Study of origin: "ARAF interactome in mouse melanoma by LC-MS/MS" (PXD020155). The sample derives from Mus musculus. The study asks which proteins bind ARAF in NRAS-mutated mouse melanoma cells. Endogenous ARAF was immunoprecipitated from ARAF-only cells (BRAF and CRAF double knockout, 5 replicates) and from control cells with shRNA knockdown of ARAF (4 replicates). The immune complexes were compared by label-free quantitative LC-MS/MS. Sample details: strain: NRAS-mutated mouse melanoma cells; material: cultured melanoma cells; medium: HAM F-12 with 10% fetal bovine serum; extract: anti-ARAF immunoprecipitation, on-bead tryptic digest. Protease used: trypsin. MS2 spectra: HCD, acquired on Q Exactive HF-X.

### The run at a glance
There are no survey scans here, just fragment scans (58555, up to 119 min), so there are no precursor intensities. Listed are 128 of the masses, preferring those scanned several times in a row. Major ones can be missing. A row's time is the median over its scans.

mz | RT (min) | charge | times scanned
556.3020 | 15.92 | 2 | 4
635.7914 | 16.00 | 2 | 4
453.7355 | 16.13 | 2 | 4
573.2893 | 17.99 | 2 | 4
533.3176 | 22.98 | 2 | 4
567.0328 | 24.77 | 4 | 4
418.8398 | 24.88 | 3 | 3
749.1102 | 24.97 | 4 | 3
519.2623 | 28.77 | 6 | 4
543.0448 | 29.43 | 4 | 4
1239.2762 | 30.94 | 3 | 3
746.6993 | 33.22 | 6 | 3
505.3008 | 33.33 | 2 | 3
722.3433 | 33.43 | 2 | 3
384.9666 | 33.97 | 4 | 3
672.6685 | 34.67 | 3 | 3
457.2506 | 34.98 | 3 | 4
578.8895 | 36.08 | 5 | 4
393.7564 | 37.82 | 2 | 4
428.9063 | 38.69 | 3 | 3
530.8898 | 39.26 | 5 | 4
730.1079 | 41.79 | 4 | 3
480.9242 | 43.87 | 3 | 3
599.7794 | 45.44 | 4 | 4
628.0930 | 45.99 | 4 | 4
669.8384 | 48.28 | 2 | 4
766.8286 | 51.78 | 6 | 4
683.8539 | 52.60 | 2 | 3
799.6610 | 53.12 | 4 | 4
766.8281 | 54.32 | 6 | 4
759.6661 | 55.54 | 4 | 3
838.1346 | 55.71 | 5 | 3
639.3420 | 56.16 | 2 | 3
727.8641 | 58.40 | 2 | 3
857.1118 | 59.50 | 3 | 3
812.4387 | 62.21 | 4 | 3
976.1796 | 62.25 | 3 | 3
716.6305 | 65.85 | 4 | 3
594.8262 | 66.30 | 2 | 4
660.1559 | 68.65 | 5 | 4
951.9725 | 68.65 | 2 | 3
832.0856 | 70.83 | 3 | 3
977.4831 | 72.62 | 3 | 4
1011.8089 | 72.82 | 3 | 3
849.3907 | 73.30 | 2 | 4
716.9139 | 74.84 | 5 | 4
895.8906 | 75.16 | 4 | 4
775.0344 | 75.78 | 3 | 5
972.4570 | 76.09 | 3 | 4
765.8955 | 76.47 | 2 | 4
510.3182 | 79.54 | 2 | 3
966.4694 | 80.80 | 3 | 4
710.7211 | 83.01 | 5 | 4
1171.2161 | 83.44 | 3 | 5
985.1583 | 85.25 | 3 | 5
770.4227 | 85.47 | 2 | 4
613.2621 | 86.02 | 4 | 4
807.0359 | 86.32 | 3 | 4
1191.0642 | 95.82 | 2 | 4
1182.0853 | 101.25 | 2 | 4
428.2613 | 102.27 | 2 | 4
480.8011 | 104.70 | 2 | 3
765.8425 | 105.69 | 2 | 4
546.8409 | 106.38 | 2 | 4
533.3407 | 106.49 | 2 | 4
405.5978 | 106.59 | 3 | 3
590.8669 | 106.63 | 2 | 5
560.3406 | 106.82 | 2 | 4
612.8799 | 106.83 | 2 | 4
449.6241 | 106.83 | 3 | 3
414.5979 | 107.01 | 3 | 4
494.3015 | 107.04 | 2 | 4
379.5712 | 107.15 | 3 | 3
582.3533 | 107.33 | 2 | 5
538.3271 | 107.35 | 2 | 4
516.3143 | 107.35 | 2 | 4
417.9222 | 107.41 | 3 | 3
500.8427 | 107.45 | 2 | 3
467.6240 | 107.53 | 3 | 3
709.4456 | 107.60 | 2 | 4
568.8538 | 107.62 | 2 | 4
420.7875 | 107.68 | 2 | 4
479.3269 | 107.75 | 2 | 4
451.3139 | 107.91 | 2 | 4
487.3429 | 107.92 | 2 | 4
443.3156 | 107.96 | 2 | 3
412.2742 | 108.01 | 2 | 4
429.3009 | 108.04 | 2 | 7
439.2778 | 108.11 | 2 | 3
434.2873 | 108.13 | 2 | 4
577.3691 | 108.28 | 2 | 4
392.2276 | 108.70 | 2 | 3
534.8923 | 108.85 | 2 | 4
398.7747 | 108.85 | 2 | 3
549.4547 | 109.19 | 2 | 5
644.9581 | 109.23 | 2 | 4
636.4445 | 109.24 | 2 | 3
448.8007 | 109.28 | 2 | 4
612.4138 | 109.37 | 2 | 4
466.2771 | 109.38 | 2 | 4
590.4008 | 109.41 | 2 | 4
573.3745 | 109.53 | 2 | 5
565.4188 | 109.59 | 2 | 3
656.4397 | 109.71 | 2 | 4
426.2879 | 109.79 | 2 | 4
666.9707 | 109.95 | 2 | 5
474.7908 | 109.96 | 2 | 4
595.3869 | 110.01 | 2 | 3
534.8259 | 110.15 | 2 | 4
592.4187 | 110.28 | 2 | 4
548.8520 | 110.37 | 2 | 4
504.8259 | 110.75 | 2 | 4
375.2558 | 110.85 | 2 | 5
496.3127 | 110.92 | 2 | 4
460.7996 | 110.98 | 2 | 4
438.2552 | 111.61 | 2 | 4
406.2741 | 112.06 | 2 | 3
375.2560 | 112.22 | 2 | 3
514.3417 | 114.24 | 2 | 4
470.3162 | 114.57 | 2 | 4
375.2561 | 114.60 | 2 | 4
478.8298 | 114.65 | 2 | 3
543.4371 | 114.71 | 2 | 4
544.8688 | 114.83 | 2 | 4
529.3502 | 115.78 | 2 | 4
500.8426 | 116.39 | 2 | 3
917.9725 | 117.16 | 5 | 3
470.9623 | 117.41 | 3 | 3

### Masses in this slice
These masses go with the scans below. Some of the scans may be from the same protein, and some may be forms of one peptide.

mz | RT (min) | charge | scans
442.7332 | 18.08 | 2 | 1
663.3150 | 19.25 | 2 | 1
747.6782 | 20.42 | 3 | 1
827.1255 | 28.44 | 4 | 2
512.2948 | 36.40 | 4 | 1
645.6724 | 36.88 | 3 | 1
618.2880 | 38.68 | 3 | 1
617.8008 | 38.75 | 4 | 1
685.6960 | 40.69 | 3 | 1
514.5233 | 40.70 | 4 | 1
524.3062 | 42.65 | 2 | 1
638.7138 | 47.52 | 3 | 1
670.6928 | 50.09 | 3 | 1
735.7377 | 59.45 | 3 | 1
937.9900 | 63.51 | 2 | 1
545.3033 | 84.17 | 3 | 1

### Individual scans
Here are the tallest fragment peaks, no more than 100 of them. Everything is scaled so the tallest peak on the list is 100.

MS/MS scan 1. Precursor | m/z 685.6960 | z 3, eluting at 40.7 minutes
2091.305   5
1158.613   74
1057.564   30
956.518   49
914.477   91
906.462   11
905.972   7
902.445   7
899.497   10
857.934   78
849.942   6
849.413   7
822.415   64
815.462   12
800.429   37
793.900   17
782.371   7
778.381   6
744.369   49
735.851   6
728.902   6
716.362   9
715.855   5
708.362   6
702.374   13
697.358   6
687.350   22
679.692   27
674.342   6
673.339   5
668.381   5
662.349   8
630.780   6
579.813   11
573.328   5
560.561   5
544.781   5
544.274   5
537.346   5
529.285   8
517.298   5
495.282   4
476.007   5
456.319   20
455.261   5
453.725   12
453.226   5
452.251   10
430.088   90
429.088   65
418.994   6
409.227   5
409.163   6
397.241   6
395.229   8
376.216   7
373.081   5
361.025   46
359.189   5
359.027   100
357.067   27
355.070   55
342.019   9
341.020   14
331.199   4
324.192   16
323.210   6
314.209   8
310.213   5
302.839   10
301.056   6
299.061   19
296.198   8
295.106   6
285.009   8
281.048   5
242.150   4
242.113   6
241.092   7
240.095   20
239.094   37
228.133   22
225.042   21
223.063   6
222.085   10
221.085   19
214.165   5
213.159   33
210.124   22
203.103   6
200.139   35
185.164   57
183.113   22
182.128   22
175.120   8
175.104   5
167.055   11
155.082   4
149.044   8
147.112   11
Candidate sequences:
  QVIAGVGTLEQEHAQYRR - 0.90
From: Ras GTPase-activating protein 3 (Rasa3, Q60790)
Identified fragments:
m/z 175.12: y1
m/z 544.27: y8(2+)
m/z 715.86: y11(2+)
m/z 744.37: y12(2+)
m/z 793.90: y13(2+)
m/z 822.42: y14(2+)
m/z 857.93: y15(2+)
m/z 914.48: y16(2+)
m/z 228.13: b2
m/z 735.85: y12-NH3(2+)
m/z 849.41: y15-NH3(2+)
m/z 905.97: y16-NH3(2+)
m/z 210.12: b2-H2O
m/z 323.21: b3-H2O
m/z 324.19: b3-NH3
m/z 395.23: b4-NH3
m/z 452.25: b5-NH3
m/z 673.34: b13-NH3(2+)
m/z 708.36: b14-H2O(2+)
m/z 200.14: a2
m/z 679.69: precursor-H2O(3+)
m/z 242.15: int. IAG

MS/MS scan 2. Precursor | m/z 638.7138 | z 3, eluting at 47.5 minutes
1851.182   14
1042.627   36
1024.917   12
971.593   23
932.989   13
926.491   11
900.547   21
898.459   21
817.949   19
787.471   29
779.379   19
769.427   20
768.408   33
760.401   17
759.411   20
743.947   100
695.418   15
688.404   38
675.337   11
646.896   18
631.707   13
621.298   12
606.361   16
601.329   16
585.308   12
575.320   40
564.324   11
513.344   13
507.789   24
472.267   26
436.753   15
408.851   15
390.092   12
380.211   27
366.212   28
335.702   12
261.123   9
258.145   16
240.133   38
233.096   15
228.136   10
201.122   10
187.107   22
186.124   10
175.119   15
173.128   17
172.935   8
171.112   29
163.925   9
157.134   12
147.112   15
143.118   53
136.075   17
Candidate sequences:
  GLEKPPHLAALVLARGGSK - 0.99
From: N-acylneuraminate cytidylyltransferase (Cmas, Q99KK2)
Identified fragments:
m/z 147.11: y1
m/z 575.32: y6
m/z 688.40: y7
m/z 787.47: y8
m/z 900.55: y9
m/z 971.59: y10
m/z 1042.63: y11
m/z 646.90: y13(2+)
m/z 695.42: y14(2+)
m/z 743.95: y15(2+)
m/z 171.11: b2
m/z 759.41: b7
m/z 380.21: b7(2+)
m/z 436.75: b8(2+)
m/z 472.27: b9(2+)
m/z 507.79: b10(2+)
m/z 564.32: b11(2+)
m/z 335.70: y7-H2O(2+)
m/z 926.49: b9-NH3
m/z 143.12: a2
m/z 240.13: int. EK-H2O
m/z 258.15: int. EK

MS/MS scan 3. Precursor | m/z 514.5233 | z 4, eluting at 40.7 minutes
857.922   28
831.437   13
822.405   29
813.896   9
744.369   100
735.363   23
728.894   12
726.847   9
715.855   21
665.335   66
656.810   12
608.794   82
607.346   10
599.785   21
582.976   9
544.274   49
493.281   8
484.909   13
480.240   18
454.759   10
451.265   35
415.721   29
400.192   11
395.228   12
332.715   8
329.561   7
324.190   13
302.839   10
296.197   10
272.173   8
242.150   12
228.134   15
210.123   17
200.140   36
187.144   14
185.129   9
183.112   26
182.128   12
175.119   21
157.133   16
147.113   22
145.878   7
The same neutral mass as scan 1, at another charge and at about the same time. Shared peaks include that scan's b2, y1, y8(2+), y11(2+), y12(2+), y14(2+) and y15(2+).
Candidate sequences:
  QVIAGVGTLEQEHAQYRR - 0.99
From: Ras GTPase-activating protein 3 (Rasa3, Q60790)
Identified fragments:
m/z 175.12: y1
m/z 415.72: y6(2+)
m/z 480.24: y7(2+)
m/z 544.27: y8(2+)
m/z 608.79: y9(2+)
m/z 665.34: y10(2+)
m/z 715.86: y11(2+)
m/z 744.37: y12(2+)
m/z 822.41: y14(2+)
m/z 857.92: y15(2+)
m/z 228.13: b2
m/z 599.79: y9-H2O(2+)
m/z 735.36: y12-H2O(2+)
m/z 813.90: y14-NH3(2+)
m/z 210.12: b2-H2O
m/z 324.19: b3-NH3
m/z 395.23: b4-NH3
m/z 451.27: b5-H2O
m/z 607.35: b7-H2O
m/z 200.14: a2
m/z 157.13: int. IA-CO
m/z 185.13: int. IA
m/z 242.15: int. IAG

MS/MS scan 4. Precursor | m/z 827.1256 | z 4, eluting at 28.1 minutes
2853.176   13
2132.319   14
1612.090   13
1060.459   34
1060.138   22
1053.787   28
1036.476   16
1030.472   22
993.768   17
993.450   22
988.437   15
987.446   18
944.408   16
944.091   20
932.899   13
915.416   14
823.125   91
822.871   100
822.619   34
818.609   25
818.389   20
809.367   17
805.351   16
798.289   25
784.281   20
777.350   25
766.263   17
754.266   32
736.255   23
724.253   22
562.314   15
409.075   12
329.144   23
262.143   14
Candidate sequences: no confident match

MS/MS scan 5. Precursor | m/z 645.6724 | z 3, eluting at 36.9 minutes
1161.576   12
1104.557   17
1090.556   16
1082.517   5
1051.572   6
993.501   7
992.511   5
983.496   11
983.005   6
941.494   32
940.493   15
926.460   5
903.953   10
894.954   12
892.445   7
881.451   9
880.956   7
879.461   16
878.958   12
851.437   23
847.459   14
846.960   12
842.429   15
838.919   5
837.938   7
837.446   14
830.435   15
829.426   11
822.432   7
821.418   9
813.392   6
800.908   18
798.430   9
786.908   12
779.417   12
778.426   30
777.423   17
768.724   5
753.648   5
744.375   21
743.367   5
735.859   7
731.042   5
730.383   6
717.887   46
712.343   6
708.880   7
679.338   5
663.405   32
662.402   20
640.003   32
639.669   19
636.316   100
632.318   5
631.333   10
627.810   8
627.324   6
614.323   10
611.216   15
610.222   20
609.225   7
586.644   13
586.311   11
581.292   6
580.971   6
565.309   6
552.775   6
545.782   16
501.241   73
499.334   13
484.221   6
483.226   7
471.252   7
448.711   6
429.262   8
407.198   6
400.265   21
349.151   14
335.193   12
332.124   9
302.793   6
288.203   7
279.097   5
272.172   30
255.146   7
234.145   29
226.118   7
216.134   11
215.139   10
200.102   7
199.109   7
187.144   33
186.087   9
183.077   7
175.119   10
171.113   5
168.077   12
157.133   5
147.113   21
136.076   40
Candidate sequences:
  RTQDPNTIFRGNSLTSK - 0.99
From: Ras GTPase-activating protein 3 (Rasa3, Q60790)
Identified fragments:
m/z 147.11: y1
m/z 234.15: y2
m/z 335.19: y3
m/z 717.89: y13(2+)
m/z 501.24: b4
m/z 712.34: b6
m/z 813.39: b7
m/z 407.20: b7(2+)
m/z 926.46: b8
m/z 744.38: b13(2+)
m/z 800.91: b14(2+)
m/z 851.44: b15(2+)
m/z 894.95: b16(2+)
m/z 216.13: y2-H2O
m/z 631.33: y6-H2O
m/z 632.32: y6-NH3
m/z 992.51: y9-NH3
m/z 708.88: y13-H2O(2+)
m/z 830.44: y15-H2O(2+)
m/z 880.96: y16-H2O(2+)
m/z 881.45: y16-NH3(2+)
m/z 483.23: b4-H2O
m/z 484.22: b4-NH3
m/z 735.86: b13-NH3(2+)
m/z 842.43: b15-H2O(2+)
m/z 639.67: precursor-H2O(3+)
m/z 640.00: precursor-NH3(3+)

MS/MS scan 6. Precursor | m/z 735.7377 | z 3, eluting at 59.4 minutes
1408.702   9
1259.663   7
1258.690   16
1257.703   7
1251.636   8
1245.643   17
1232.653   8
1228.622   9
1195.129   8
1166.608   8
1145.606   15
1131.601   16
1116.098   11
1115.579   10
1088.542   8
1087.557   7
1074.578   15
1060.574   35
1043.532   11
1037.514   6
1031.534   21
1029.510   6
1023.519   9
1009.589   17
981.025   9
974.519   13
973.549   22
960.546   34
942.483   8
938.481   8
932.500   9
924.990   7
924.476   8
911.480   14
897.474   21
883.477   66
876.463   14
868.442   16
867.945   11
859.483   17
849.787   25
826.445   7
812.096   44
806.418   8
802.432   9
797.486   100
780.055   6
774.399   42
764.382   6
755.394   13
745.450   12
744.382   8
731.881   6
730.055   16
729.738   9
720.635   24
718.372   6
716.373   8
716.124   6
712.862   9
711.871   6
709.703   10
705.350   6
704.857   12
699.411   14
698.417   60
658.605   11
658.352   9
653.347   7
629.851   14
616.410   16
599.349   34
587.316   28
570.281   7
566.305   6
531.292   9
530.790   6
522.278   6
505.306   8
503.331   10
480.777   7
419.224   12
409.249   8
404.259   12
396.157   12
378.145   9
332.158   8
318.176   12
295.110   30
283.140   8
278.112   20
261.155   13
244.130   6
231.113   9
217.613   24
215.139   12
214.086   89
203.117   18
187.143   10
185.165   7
Candidate sequences:
  TRIIDVVYNASNNELVRTK - 0.99
From: Small ribosomal subunit protein eS8 (Rps8, P62242)
Identified fragments:
m/z 404.26: y3
m/z 503.33: y4
m/z 616.41: y5
m/z 745.45: y6
m/z 859.48: y7
m/z 973.55: y8
m/z 1060.57: y9
m/z 530.79: y9(2+)
m/z 1131.60: y10
m/z 566.31: y10(2+)
m/z 1245.64: y11
m/z 1408.70: y12
m/z 704.86: y12(2+)
m/z 974.52: y17(2+)
m/z 599.35: b5
m/z 698.42: b6
m/z 797.49: b7
m/z 960.55: b8
m/z 480.78: b8(2+)
m/z 1074.58: b9
m/z 1145.61: b10
m/z 1232.65: b11
m/z 1043.53: y9-NH3
m/z 522.28: y9-NH3(2+)
m/z 1228.62: y11-NH3
m/z 729.74: precursor-H2O(3+)
m/z 730.06: precursor-NH3(3+)
Probable co-eluting peptide: FM(ox)TLLGHSRPIWYVGRDPAAAPATGNK (4+), giving y2 261.16, b2 295.11, y3 318.18, b3 396.16, y4 419.22, y10 897.47

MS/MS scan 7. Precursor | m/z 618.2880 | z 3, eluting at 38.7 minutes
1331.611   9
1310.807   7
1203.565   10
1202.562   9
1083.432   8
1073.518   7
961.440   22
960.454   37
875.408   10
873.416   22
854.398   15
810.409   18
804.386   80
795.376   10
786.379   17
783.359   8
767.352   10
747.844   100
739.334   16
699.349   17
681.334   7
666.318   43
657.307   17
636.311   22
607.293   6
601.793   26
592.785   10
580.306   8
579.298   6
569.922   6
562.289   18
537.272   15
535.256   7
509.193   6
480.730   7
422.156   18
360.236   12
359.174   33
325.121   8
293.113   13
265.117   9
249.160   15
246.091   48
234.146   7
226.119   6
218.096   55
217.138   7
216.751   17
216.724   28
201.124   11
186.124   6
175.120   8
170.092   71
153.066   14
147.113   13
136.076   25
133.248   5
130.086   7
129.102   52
Candidate sequences:
  NMLYEELSSSHSDRGK - 0.99
From: Corepressor interacting with RBPJ 1 (Cir1, Q9DA19)
Identified fragments:
m/z 147.11: y1
m/z 360.24: y3
m/z 562.29: y5
m/z 699.35: y6
m/z 786.38: y7
m/z 873.42: y8
m/z 960.45: y9
m/z 480.73: y9(2+)
m/z 1073.52: y10
m/z 537.27: y10(2+)
m/z 1202.56: y11
m/z 601.79: y11(2+)
m/z 1331.61: y12
m/z 666.32: y12(2+)
m/z 747.84: y13(2+)
m/z 804.39: y14(2+)
m/z 246.09: b2
m/z 359.17: b3
m/z 129.10: y1-H2O
m/z 130.09: y1-NH3
m/z 186.12: y2-H2O
m/z 681.33: y6-H2O
m/z 592.79: y11-H2O(2+)
m/z 657.31: y12-H2O(2+)
m/z 739.33: y13-NH3(2+)
m/z 795.38: y14-H2O(2+)
m/z 875.41: b7-H2O
m/z 218.10: a2
m/z 201.12: int. LS
m/z 265.12: int. YE-CO
m/z 293.11: int. YE
m/z 422.16: int. YEE
m/z 136.08: imm Y
m/z 1203.57: y11 13C

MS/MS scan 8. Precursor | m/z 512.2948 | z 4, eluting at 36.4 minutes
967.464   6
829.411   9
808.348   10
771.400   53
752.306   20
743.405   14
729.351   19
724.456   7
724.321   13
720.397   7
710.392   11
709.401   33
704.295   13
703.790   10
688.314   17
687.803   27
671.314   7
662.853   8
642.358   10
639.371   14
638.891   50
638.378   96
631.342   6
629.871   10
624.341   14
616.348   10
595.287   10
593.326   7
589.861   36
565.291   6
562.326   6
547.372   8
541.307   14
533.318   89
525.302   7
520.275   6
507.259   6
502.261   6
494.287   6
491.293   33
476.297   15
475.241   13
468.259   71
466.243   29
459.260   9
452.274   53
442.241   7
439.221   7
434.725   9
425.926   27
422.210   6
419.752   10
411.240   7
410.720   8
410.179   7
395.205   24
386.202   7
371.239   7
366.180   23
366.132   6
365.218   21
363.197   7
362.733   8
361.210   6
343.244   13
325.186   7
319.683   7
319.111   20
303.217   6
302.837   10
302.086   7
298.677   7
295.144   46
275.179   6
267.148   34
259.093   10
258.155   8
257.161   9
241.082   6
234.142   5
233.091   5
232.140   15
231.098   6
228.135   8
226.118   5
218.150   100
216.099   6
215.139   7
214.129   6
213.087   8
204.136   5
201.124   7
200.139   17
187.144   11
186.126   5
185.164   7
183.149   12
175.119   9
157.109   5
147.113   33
Candidate sequences:
  GVREVTEPLNLNPAKRPR - 0.99
From: N-acylneuraminate cytidylyltransferase (Cmas, Q99KK2)
Identified fragments:
m/z 175.12: y1
m/z 186.13: y4(3+)
m/z 724.46: y6
m/z 362.73: y6(2+)
m/z 419.75: y7(2+)
m/z 476.30: y8(2+)
m/z 533.32: y9(2+)
m/z 589.86: y10(2+)
m/z 638.38: y11(2+)
m/z 425.93: y11(3+)
m/z 442.24: b4
m/z 541.31: b5
m/z 642.36: b6
m/z 771.40: b7
m/z 386.20: b7(2+)
m/z 434.73: b8(2+)
m/z 710.39: b13(2+)
m/z 157.11: y1-H2O
m/z 411.24: y3-NH3
m/z 629.87: y11-NH3(2+)
m/z 624.34: b6-H2O
m/z 743.41: a7
m/z 325.19: int. PLN

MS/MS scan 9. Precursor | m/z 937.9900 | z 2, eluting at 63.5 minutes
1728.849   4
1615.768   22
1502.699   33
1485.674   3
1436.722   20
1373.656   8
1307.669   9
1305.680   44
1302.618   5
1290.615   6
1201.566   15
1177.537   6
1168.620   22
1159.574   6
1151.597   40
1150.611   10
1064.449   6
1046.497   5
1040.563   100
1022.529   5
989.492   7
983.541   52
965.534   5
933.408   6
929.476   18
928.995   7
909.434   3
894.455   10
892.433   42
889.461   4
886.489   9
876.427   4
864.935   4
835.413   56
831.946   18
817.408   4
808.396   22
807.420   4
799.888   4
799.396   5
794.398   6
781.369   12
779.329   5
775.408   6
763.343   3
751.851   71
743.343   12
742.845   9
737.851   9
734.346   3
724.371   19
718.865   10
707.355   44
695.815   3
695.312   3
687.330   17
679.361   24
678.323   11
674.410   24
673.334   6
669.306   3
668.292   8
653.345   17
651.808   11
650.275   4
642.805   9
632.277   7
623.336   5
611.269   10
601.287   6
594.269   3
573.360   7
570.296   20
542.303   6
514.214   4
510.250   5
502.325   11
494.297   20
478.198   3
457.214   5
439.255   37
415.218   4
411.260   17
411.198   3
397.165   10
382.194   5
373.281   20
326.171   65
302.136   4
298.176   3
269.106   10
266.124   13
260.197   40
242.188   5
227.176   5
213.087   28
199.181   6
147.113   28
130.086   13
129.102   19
Candidate sequences:
  DPLLMEVSRLQDSMIK - 0.45
Identified fragments:
m/z 147.11: y1
m/z 260.20: y2
m/z 1305.68: y11
m/z 653.35: y11(2+)
m/z 1436.72: y12
m/z 718.87: y12(2+)
m/z 775.41: y13(2+)
m/z 831.95: y14(2+)
m/z 213.09: b2
m/z 326.17: b3
m/z 439.26: b4
m/z 570.30: b5
m/z 1615.77: b14
m/z 808.40: b14(2+)
m/z 864.94: b15(2+)
m/z 129.10: y1-H2O
m/z 130.09: y1-NH3
m/z 242.19: y2-H2O
m/z 817.41: y7-NH3
m/z 799.40: b14-H2O(2+)
m/z 799.89: b14-NH3(2+)
m/z 298.18: a3
m/z 411.26: a4
m/z 542.30: a5
m/z 929.48: precursor-NH3(2+)

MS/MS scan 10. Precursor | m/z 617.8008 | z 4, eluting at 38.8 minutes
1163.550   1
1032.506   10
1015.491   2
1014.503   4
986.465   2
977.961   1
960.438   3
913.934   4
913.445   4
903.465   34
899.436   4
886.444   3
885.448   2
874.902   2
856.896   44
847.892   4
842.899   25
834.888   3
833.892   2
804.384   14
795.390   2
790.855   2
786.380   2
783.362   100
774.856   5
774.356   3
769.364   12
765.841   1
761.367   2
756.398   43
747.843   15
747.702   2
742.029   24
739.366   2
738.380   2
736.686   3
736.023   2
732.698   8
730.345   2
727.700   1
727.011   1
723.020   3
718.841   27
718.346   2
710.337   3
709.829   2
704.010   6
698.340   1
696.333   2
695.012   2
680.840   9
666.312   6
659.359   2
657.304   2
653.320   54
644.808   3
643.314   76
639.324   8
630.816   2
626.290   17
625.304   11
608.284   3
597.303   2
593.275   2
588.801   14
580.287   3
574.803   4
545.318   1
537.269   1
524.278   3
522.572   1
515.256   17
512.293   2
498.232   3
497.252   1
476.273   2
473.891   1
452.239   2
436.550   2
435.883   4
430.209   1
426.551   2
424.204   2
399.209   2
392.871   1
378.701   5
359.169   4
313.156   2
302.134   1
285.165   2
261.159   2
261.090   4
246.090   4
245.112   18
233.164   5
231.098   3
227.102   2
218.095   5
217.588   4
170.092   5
Candidate sequences:
  EDKPKNM(ox)LYEELSSSHSDRGK at M+2 - 0.50
From: Corepressor interacting with RBPJ 1 (Cir1, Q9DA19), if the peptide is right
Identified fragments:
m/z 786.38: y7
m/z 537.27: y10(2+)
m/z 666.31: y12(2+)
m/z 747.84: y13(2+)
m/z 804.38: y14(2+)
m/z 769.36: y7-NH3
m/z 593.28: y11-NH3(2+)
m/z 657.30: y12-H2O(2+)
m/z 227.10: b4-NH3(2+)

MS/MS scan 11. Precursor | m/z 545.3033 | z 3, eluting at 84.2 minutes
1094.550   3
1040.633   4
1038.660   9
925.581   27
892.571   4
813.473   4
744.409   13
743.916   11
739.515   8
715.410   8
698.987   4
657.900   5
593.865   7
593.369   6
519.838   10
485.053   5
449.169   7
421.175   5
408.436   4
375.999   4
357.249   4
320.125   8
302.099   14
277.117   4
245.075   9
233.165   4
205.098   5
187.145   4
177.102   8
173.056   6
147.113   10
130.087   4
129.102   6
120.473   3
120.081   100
Candidate sequences:
  FGDEFLGELRLPLK - 0.99
From: Ras GTPase-activating protein 3 (Rasa3, Q60790)
Identified fragments:
m/z 147.11: y1
m/z 357.25: y3
m/z 739.52: y6
m/z 925.58: y8
m/z 1038.66: y9
m/z 519.84: y9(2+)
m/z 593.37: y10(2+)
m/z 657.90: y11(2+)
m/z 715.41: y12(2+)
m/z 743.92: y13(2+)
m/z 205.10: b2
m/z 320.13: b3
m/z 449.17: b4
m/z 744.41: b13(2+)
m/z 129.10: y1-H2O
m/z 130.09: y1-NH3
m/z 177.10: a2
m/z 421.18: a4
m/z 173.06: int. GD
m/z 277.12: int. EF
m/z 302.10: int. GDE
m/z 120.08: imm F
m/z 593.87: y10(2+) 13C

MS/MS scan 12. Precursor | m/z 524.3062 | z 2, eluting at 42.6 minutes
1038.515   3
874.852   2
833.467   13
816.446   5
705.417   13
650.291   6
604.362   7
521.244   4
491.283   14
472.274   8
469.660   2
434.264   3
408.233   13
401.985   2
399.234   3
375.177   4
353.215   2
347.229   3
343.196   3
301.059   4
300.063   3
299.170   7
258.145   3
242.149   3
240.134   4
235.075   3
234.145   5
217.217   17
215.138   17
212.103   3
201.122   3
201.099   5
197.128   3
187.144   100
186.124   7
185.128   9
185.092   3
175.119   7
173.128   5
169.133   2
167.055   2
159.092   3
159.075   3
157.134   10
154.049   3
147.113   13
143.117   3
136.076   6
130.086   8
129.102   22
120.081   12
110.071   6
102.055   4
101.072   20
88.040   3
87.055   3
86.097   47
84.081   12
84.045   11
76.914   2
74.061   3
Candidate sequences:
  TIQTLGSLSK - 0.99
From: Ras GTPase-activating protein 3 (Rasa3, Q60790)
Identified fragments:
m/z 147.11: y1
m/z 234.15: y2
m/z 347.23: y3
m/z 434.26: y4
m/z 491.28: y5
m/z 604.36: y6
m/z 705.42: y7
m/z 353.22: y7(2+)
m/z 833.47: y8
m/z 215.14: b2
m/z 343.20: b3
m/z 129.10: y1-H2O
m/z 130.09: y1-NH3
m/z 816.45: y8-NH3
m/z 408.23: y8-H2O(2+)
m/z 197.13: b2-H2O
m/z 74.06: a1
m/z 187.14: a2
m/z 173.13: int. SL-CO
m/z 201.12: int. SL
m/z 240.13: int. LGS-H2O
m/z 242.15: int. IQ
m/z 258.15: int. LGS
m/z 84.05: imm Q-NH3
m/z 84.08: imm K-NH3
m/z 86.10: imm L/I
m/z 101.07: imm Q

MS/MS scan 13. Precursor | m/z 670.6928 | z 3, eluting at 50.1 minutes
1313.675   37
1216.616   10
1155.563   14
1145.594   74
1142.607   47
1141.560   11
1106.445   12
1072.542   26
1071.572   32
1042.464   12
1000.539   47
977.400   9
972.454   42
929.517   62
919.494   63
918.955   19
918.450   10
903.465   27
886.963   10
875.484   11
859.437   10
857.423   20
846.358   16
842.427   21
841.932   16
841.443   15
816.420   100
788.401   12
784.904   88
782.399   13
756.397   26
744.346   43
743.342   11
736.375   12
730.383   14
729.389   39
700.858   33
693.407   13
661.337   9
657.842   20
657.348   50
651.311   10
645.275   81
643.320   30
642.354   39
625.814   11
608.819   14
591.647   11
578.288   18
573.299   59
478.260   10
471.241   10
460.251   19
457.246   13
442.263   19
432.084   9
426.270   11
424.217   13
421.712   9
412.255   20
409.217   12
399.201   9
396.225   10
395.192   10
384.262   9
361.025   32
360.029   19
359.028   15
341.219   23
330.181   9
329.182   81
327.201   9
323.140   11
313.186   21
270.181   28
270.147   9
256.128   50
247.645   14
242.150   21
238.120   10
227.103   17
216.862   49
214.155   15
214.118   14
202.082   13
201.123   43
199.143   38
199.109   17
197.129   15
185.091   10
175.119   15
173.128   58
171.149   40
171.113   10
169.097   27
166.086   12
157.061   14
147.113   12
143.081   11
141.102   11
Candidate sequences:
  SLQLPASPAPEPSTRPAYK - 0.99
From: Pleckstrin homology domain-containing family A member 6 (Plekha6, Q7TQG1)
Identified fragments:
m/z 147.11: y1
m/z 478.26: y4
m/z 919.49: y8
m/z 460.25: y8(2+)
m/z 1145.59: y10
m/z 573.30: y10(2+)
m/z 1216.62: y11
m/z 608.82: y11(2+)
m/z 1313.68: y12
m/z 657.35: y12(2+)
m/z 700.86: y13(2+)
m/z 736.38: y14(2+)
m/z 784.90: y15(2+)
m/z 841.44: y16(2+)
m/z 201.12: b2
m/z 329.18: b3
m/z 442.26: b4
m/z 841.93: b17-H2O(2+)
m/z 842.43: b17-NH3(2+)
m/z 173.13: a2
m/z 256.13: int. PAS
m/z 395.19: int. PAPE
m/z 424.22: int. PASPA
Probable co-eluting peptide: VVAAALSSPVEAAR (2+), giving y1 175.12, b2 199.14, b3 270.18, b4 341.22, b5 412.26, y6 642.35, y7 729.39, y8 816.42, y10 1000.54, y11 1071.57, y12 1142.61

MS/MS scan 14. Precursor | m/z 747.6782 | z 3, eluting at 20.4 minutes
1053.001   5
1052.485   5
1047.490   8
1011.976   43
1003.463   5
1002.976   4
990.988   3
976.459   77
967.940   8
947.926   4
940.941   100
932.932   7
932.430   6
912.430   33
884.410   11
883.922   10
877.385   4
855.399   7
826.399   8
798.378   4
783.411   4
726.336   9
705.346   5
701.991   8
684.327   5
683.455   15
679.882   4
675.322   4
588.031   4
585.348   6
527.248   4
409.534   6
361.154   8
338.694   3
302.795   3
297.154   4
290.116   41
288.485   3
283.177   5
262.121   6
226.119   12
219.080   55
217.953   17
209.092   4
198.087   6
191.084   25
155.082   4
Candidate sequences:
  M(ox)AAAGGGGGGGRYYGGGNEGGRAPK - 0.90
From: Heterogeneous nuclear ribonucleoprotein L (Hnrnpl, Q8R081)
Identified fragments:
m/z 585.35: y6
m/z 798.38: y16(2+)
m/z 883.92: y19(2+)
m/z 912.43: y20(2+)
m/z 940.94: y21(2+)
m/z 976.46: y22(2+)
m/z 1011.98: y23(2+)
m/z 1047.49: y24(2+)
m/z 219.08: b2
m/z 290.12: b3
m/z 361.15: b4
m/z 932.43: y21-NH3(2+)
m/z 967.94: y22-NH3(2+)
m/z 1002.98: y23-H2O(2+)
m/z 1003.46: y23-NH3(2+)
m/z 155.08: b2-CH4SO
m/z 226.12: b3-CH4SO
m/z 297.15: b4-CH4SO
m/z 191.08: a2
m/z 262.12: a3
m/z 932.93: y21-NH3(2+) 13C

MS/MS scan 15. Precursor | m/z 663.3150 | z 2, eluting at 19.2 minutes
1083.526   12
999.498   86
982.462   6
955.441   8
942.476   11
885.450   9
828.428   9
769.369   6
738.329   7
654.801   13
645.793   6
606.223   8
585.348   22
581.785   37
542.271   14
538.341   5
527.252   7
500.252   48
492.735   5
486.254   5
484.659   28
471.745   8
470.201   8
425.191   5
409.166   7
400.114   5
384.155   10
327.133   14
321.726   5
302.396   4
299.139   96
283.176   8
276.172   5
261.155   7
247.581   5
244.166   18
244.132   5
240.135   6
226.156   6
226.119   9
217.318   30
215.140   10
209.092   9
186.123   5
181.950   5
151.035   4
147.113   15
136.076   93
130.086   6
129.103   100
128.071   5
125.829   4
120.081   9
Candidate sequences:
  YYGGGNEGGRAPK - 0.99
From: Heterogeneous nuclear ribonucleoprotein L (Hnrnpl, Q8R081)
Identified fragments:
m/z 147.11: y1
m/z 244.17: y2
m/z 585.35: y6
m/z 828.43: y8
m/z 885.45: y9
m/z 942.48: y10
m/z 471.75: y10(2+)
m/z 999.50: y11
m/z 500.25: y11(2+)
m/z 581.79: y12(2+)
m/z 327.13: b2
m/z 384.16: b3
m/z 129.10: y1-H2O
m/z 130.09: y1-NH3
m/z 226.16: y2-H2O
m/z 982.46: y11-NH3
m/z 299.14: a2
m/z 654.80: precursor-NH3(2+)
m/z 136.08: imm Y

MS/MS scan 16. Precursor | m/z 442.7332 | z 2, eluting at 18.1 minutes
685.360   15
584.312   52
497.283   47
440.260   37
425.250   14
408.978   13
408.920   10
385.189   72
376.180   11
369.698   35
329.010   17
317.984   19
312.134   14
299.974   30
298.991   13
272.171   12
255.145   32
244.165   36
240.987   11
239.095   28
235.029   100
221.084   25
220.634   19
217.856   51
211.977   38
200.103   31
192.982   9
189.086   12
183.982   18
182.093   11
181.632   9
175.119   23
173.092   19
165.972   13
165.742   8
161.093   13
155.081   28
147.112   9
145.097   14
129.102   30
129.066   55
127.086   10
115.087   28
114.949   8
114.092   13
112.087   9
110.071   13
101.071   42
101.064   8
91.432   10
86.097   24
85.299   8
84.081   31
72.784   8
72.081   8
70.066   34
Candidate sequences:
  GAATSGPAPR - 0.99
From: a variant or close relative of N-acylneuraminate cytidylyltransferase (Cmas, Q99KK2)
Identified fragments:
m/z 175.12: y1
m/z 272.17: y2
m/z 440.26: y4
m/z 497.28: y5
m/z 584.31: y6
m/z 685.36: y7
m/z 129.07: b2
m/z 200.10: b3
m/z 255.15: y2-NH3
m/z 369.70: y8-H2O(2+)
m/z 182.09: b3-H2O
m/z 101.07: a2
m/z 70.07: imm P
m/z 112.09: imm R-NH3

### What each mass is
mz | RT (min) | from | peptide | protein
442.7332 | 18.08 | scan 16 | GAATSGPAPR | a variant or close relative of Cmas
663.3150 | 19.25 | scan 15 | YYGGGNEGGRAPK | Hnrnpl
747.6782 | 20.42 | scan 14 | M(ox)AAAGGGGGGGRYYGGGNEGGRAPK | Hnrnpl
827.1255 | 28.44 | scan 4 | unlabelled | -
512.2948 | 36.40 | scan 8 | GVREVTEPLNLNPAKRPR | Cmas
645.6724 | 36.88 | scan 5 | RTQDPNTIFRGNSLTSK | Rasa3
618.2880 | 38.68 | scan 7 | NMLYEELSSSHSDRGK | Cir1
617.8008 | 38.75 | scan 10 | EDKPKNM(ox)LYEELSSSHSDRGK at M+2 (uncertain) | Cir1, if the peptide is right
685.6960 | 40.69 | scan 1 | QVIAGVGTLEQEHAQYRR | Rasa3
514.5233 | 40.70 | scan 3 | QVIAGVGTLEQEHAQYRR | Rasa3
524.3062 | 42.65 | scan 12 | TIQTLGSLSK | Rasa3
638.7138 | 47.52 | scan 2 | GLEKPPHLAALVLARGGSK | Cmas
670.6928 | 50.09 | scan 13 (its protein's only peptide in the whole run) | SLQLPASPAPEPSTRPAYK | Plekha6 (rests on one peptide)
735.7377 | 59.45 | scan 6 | TRIIDVVYNASNNELVRTK | Rps8
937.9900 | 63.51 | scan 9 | DPLLMEVSRLQDSMIK (only a guess) | -
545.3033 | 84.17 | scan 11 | FGDEFLGELRLPLK | Rasa3

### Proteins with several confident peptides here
- Scans 1, 3, 5, 11 and 12: 4 peptides of Ras GTPase-activating protein 3 (Rasa3, Q60790). These scans cover residues 238-251, 362-378, 518-527 and 782-799 of its 834 residues.
- Scans 2, 8 and 16: 3 peptides of N-acylneuraminate cytidylyltransferase (Cmas, Q99KK2) or of its close relatives.
- Scans 14 and 15: 2 peptides of Heterogeneous nuclear ribonucleoprotein L (Hnrnpl, Q8R081). These scans cover residues 35-59 of its 586 residues.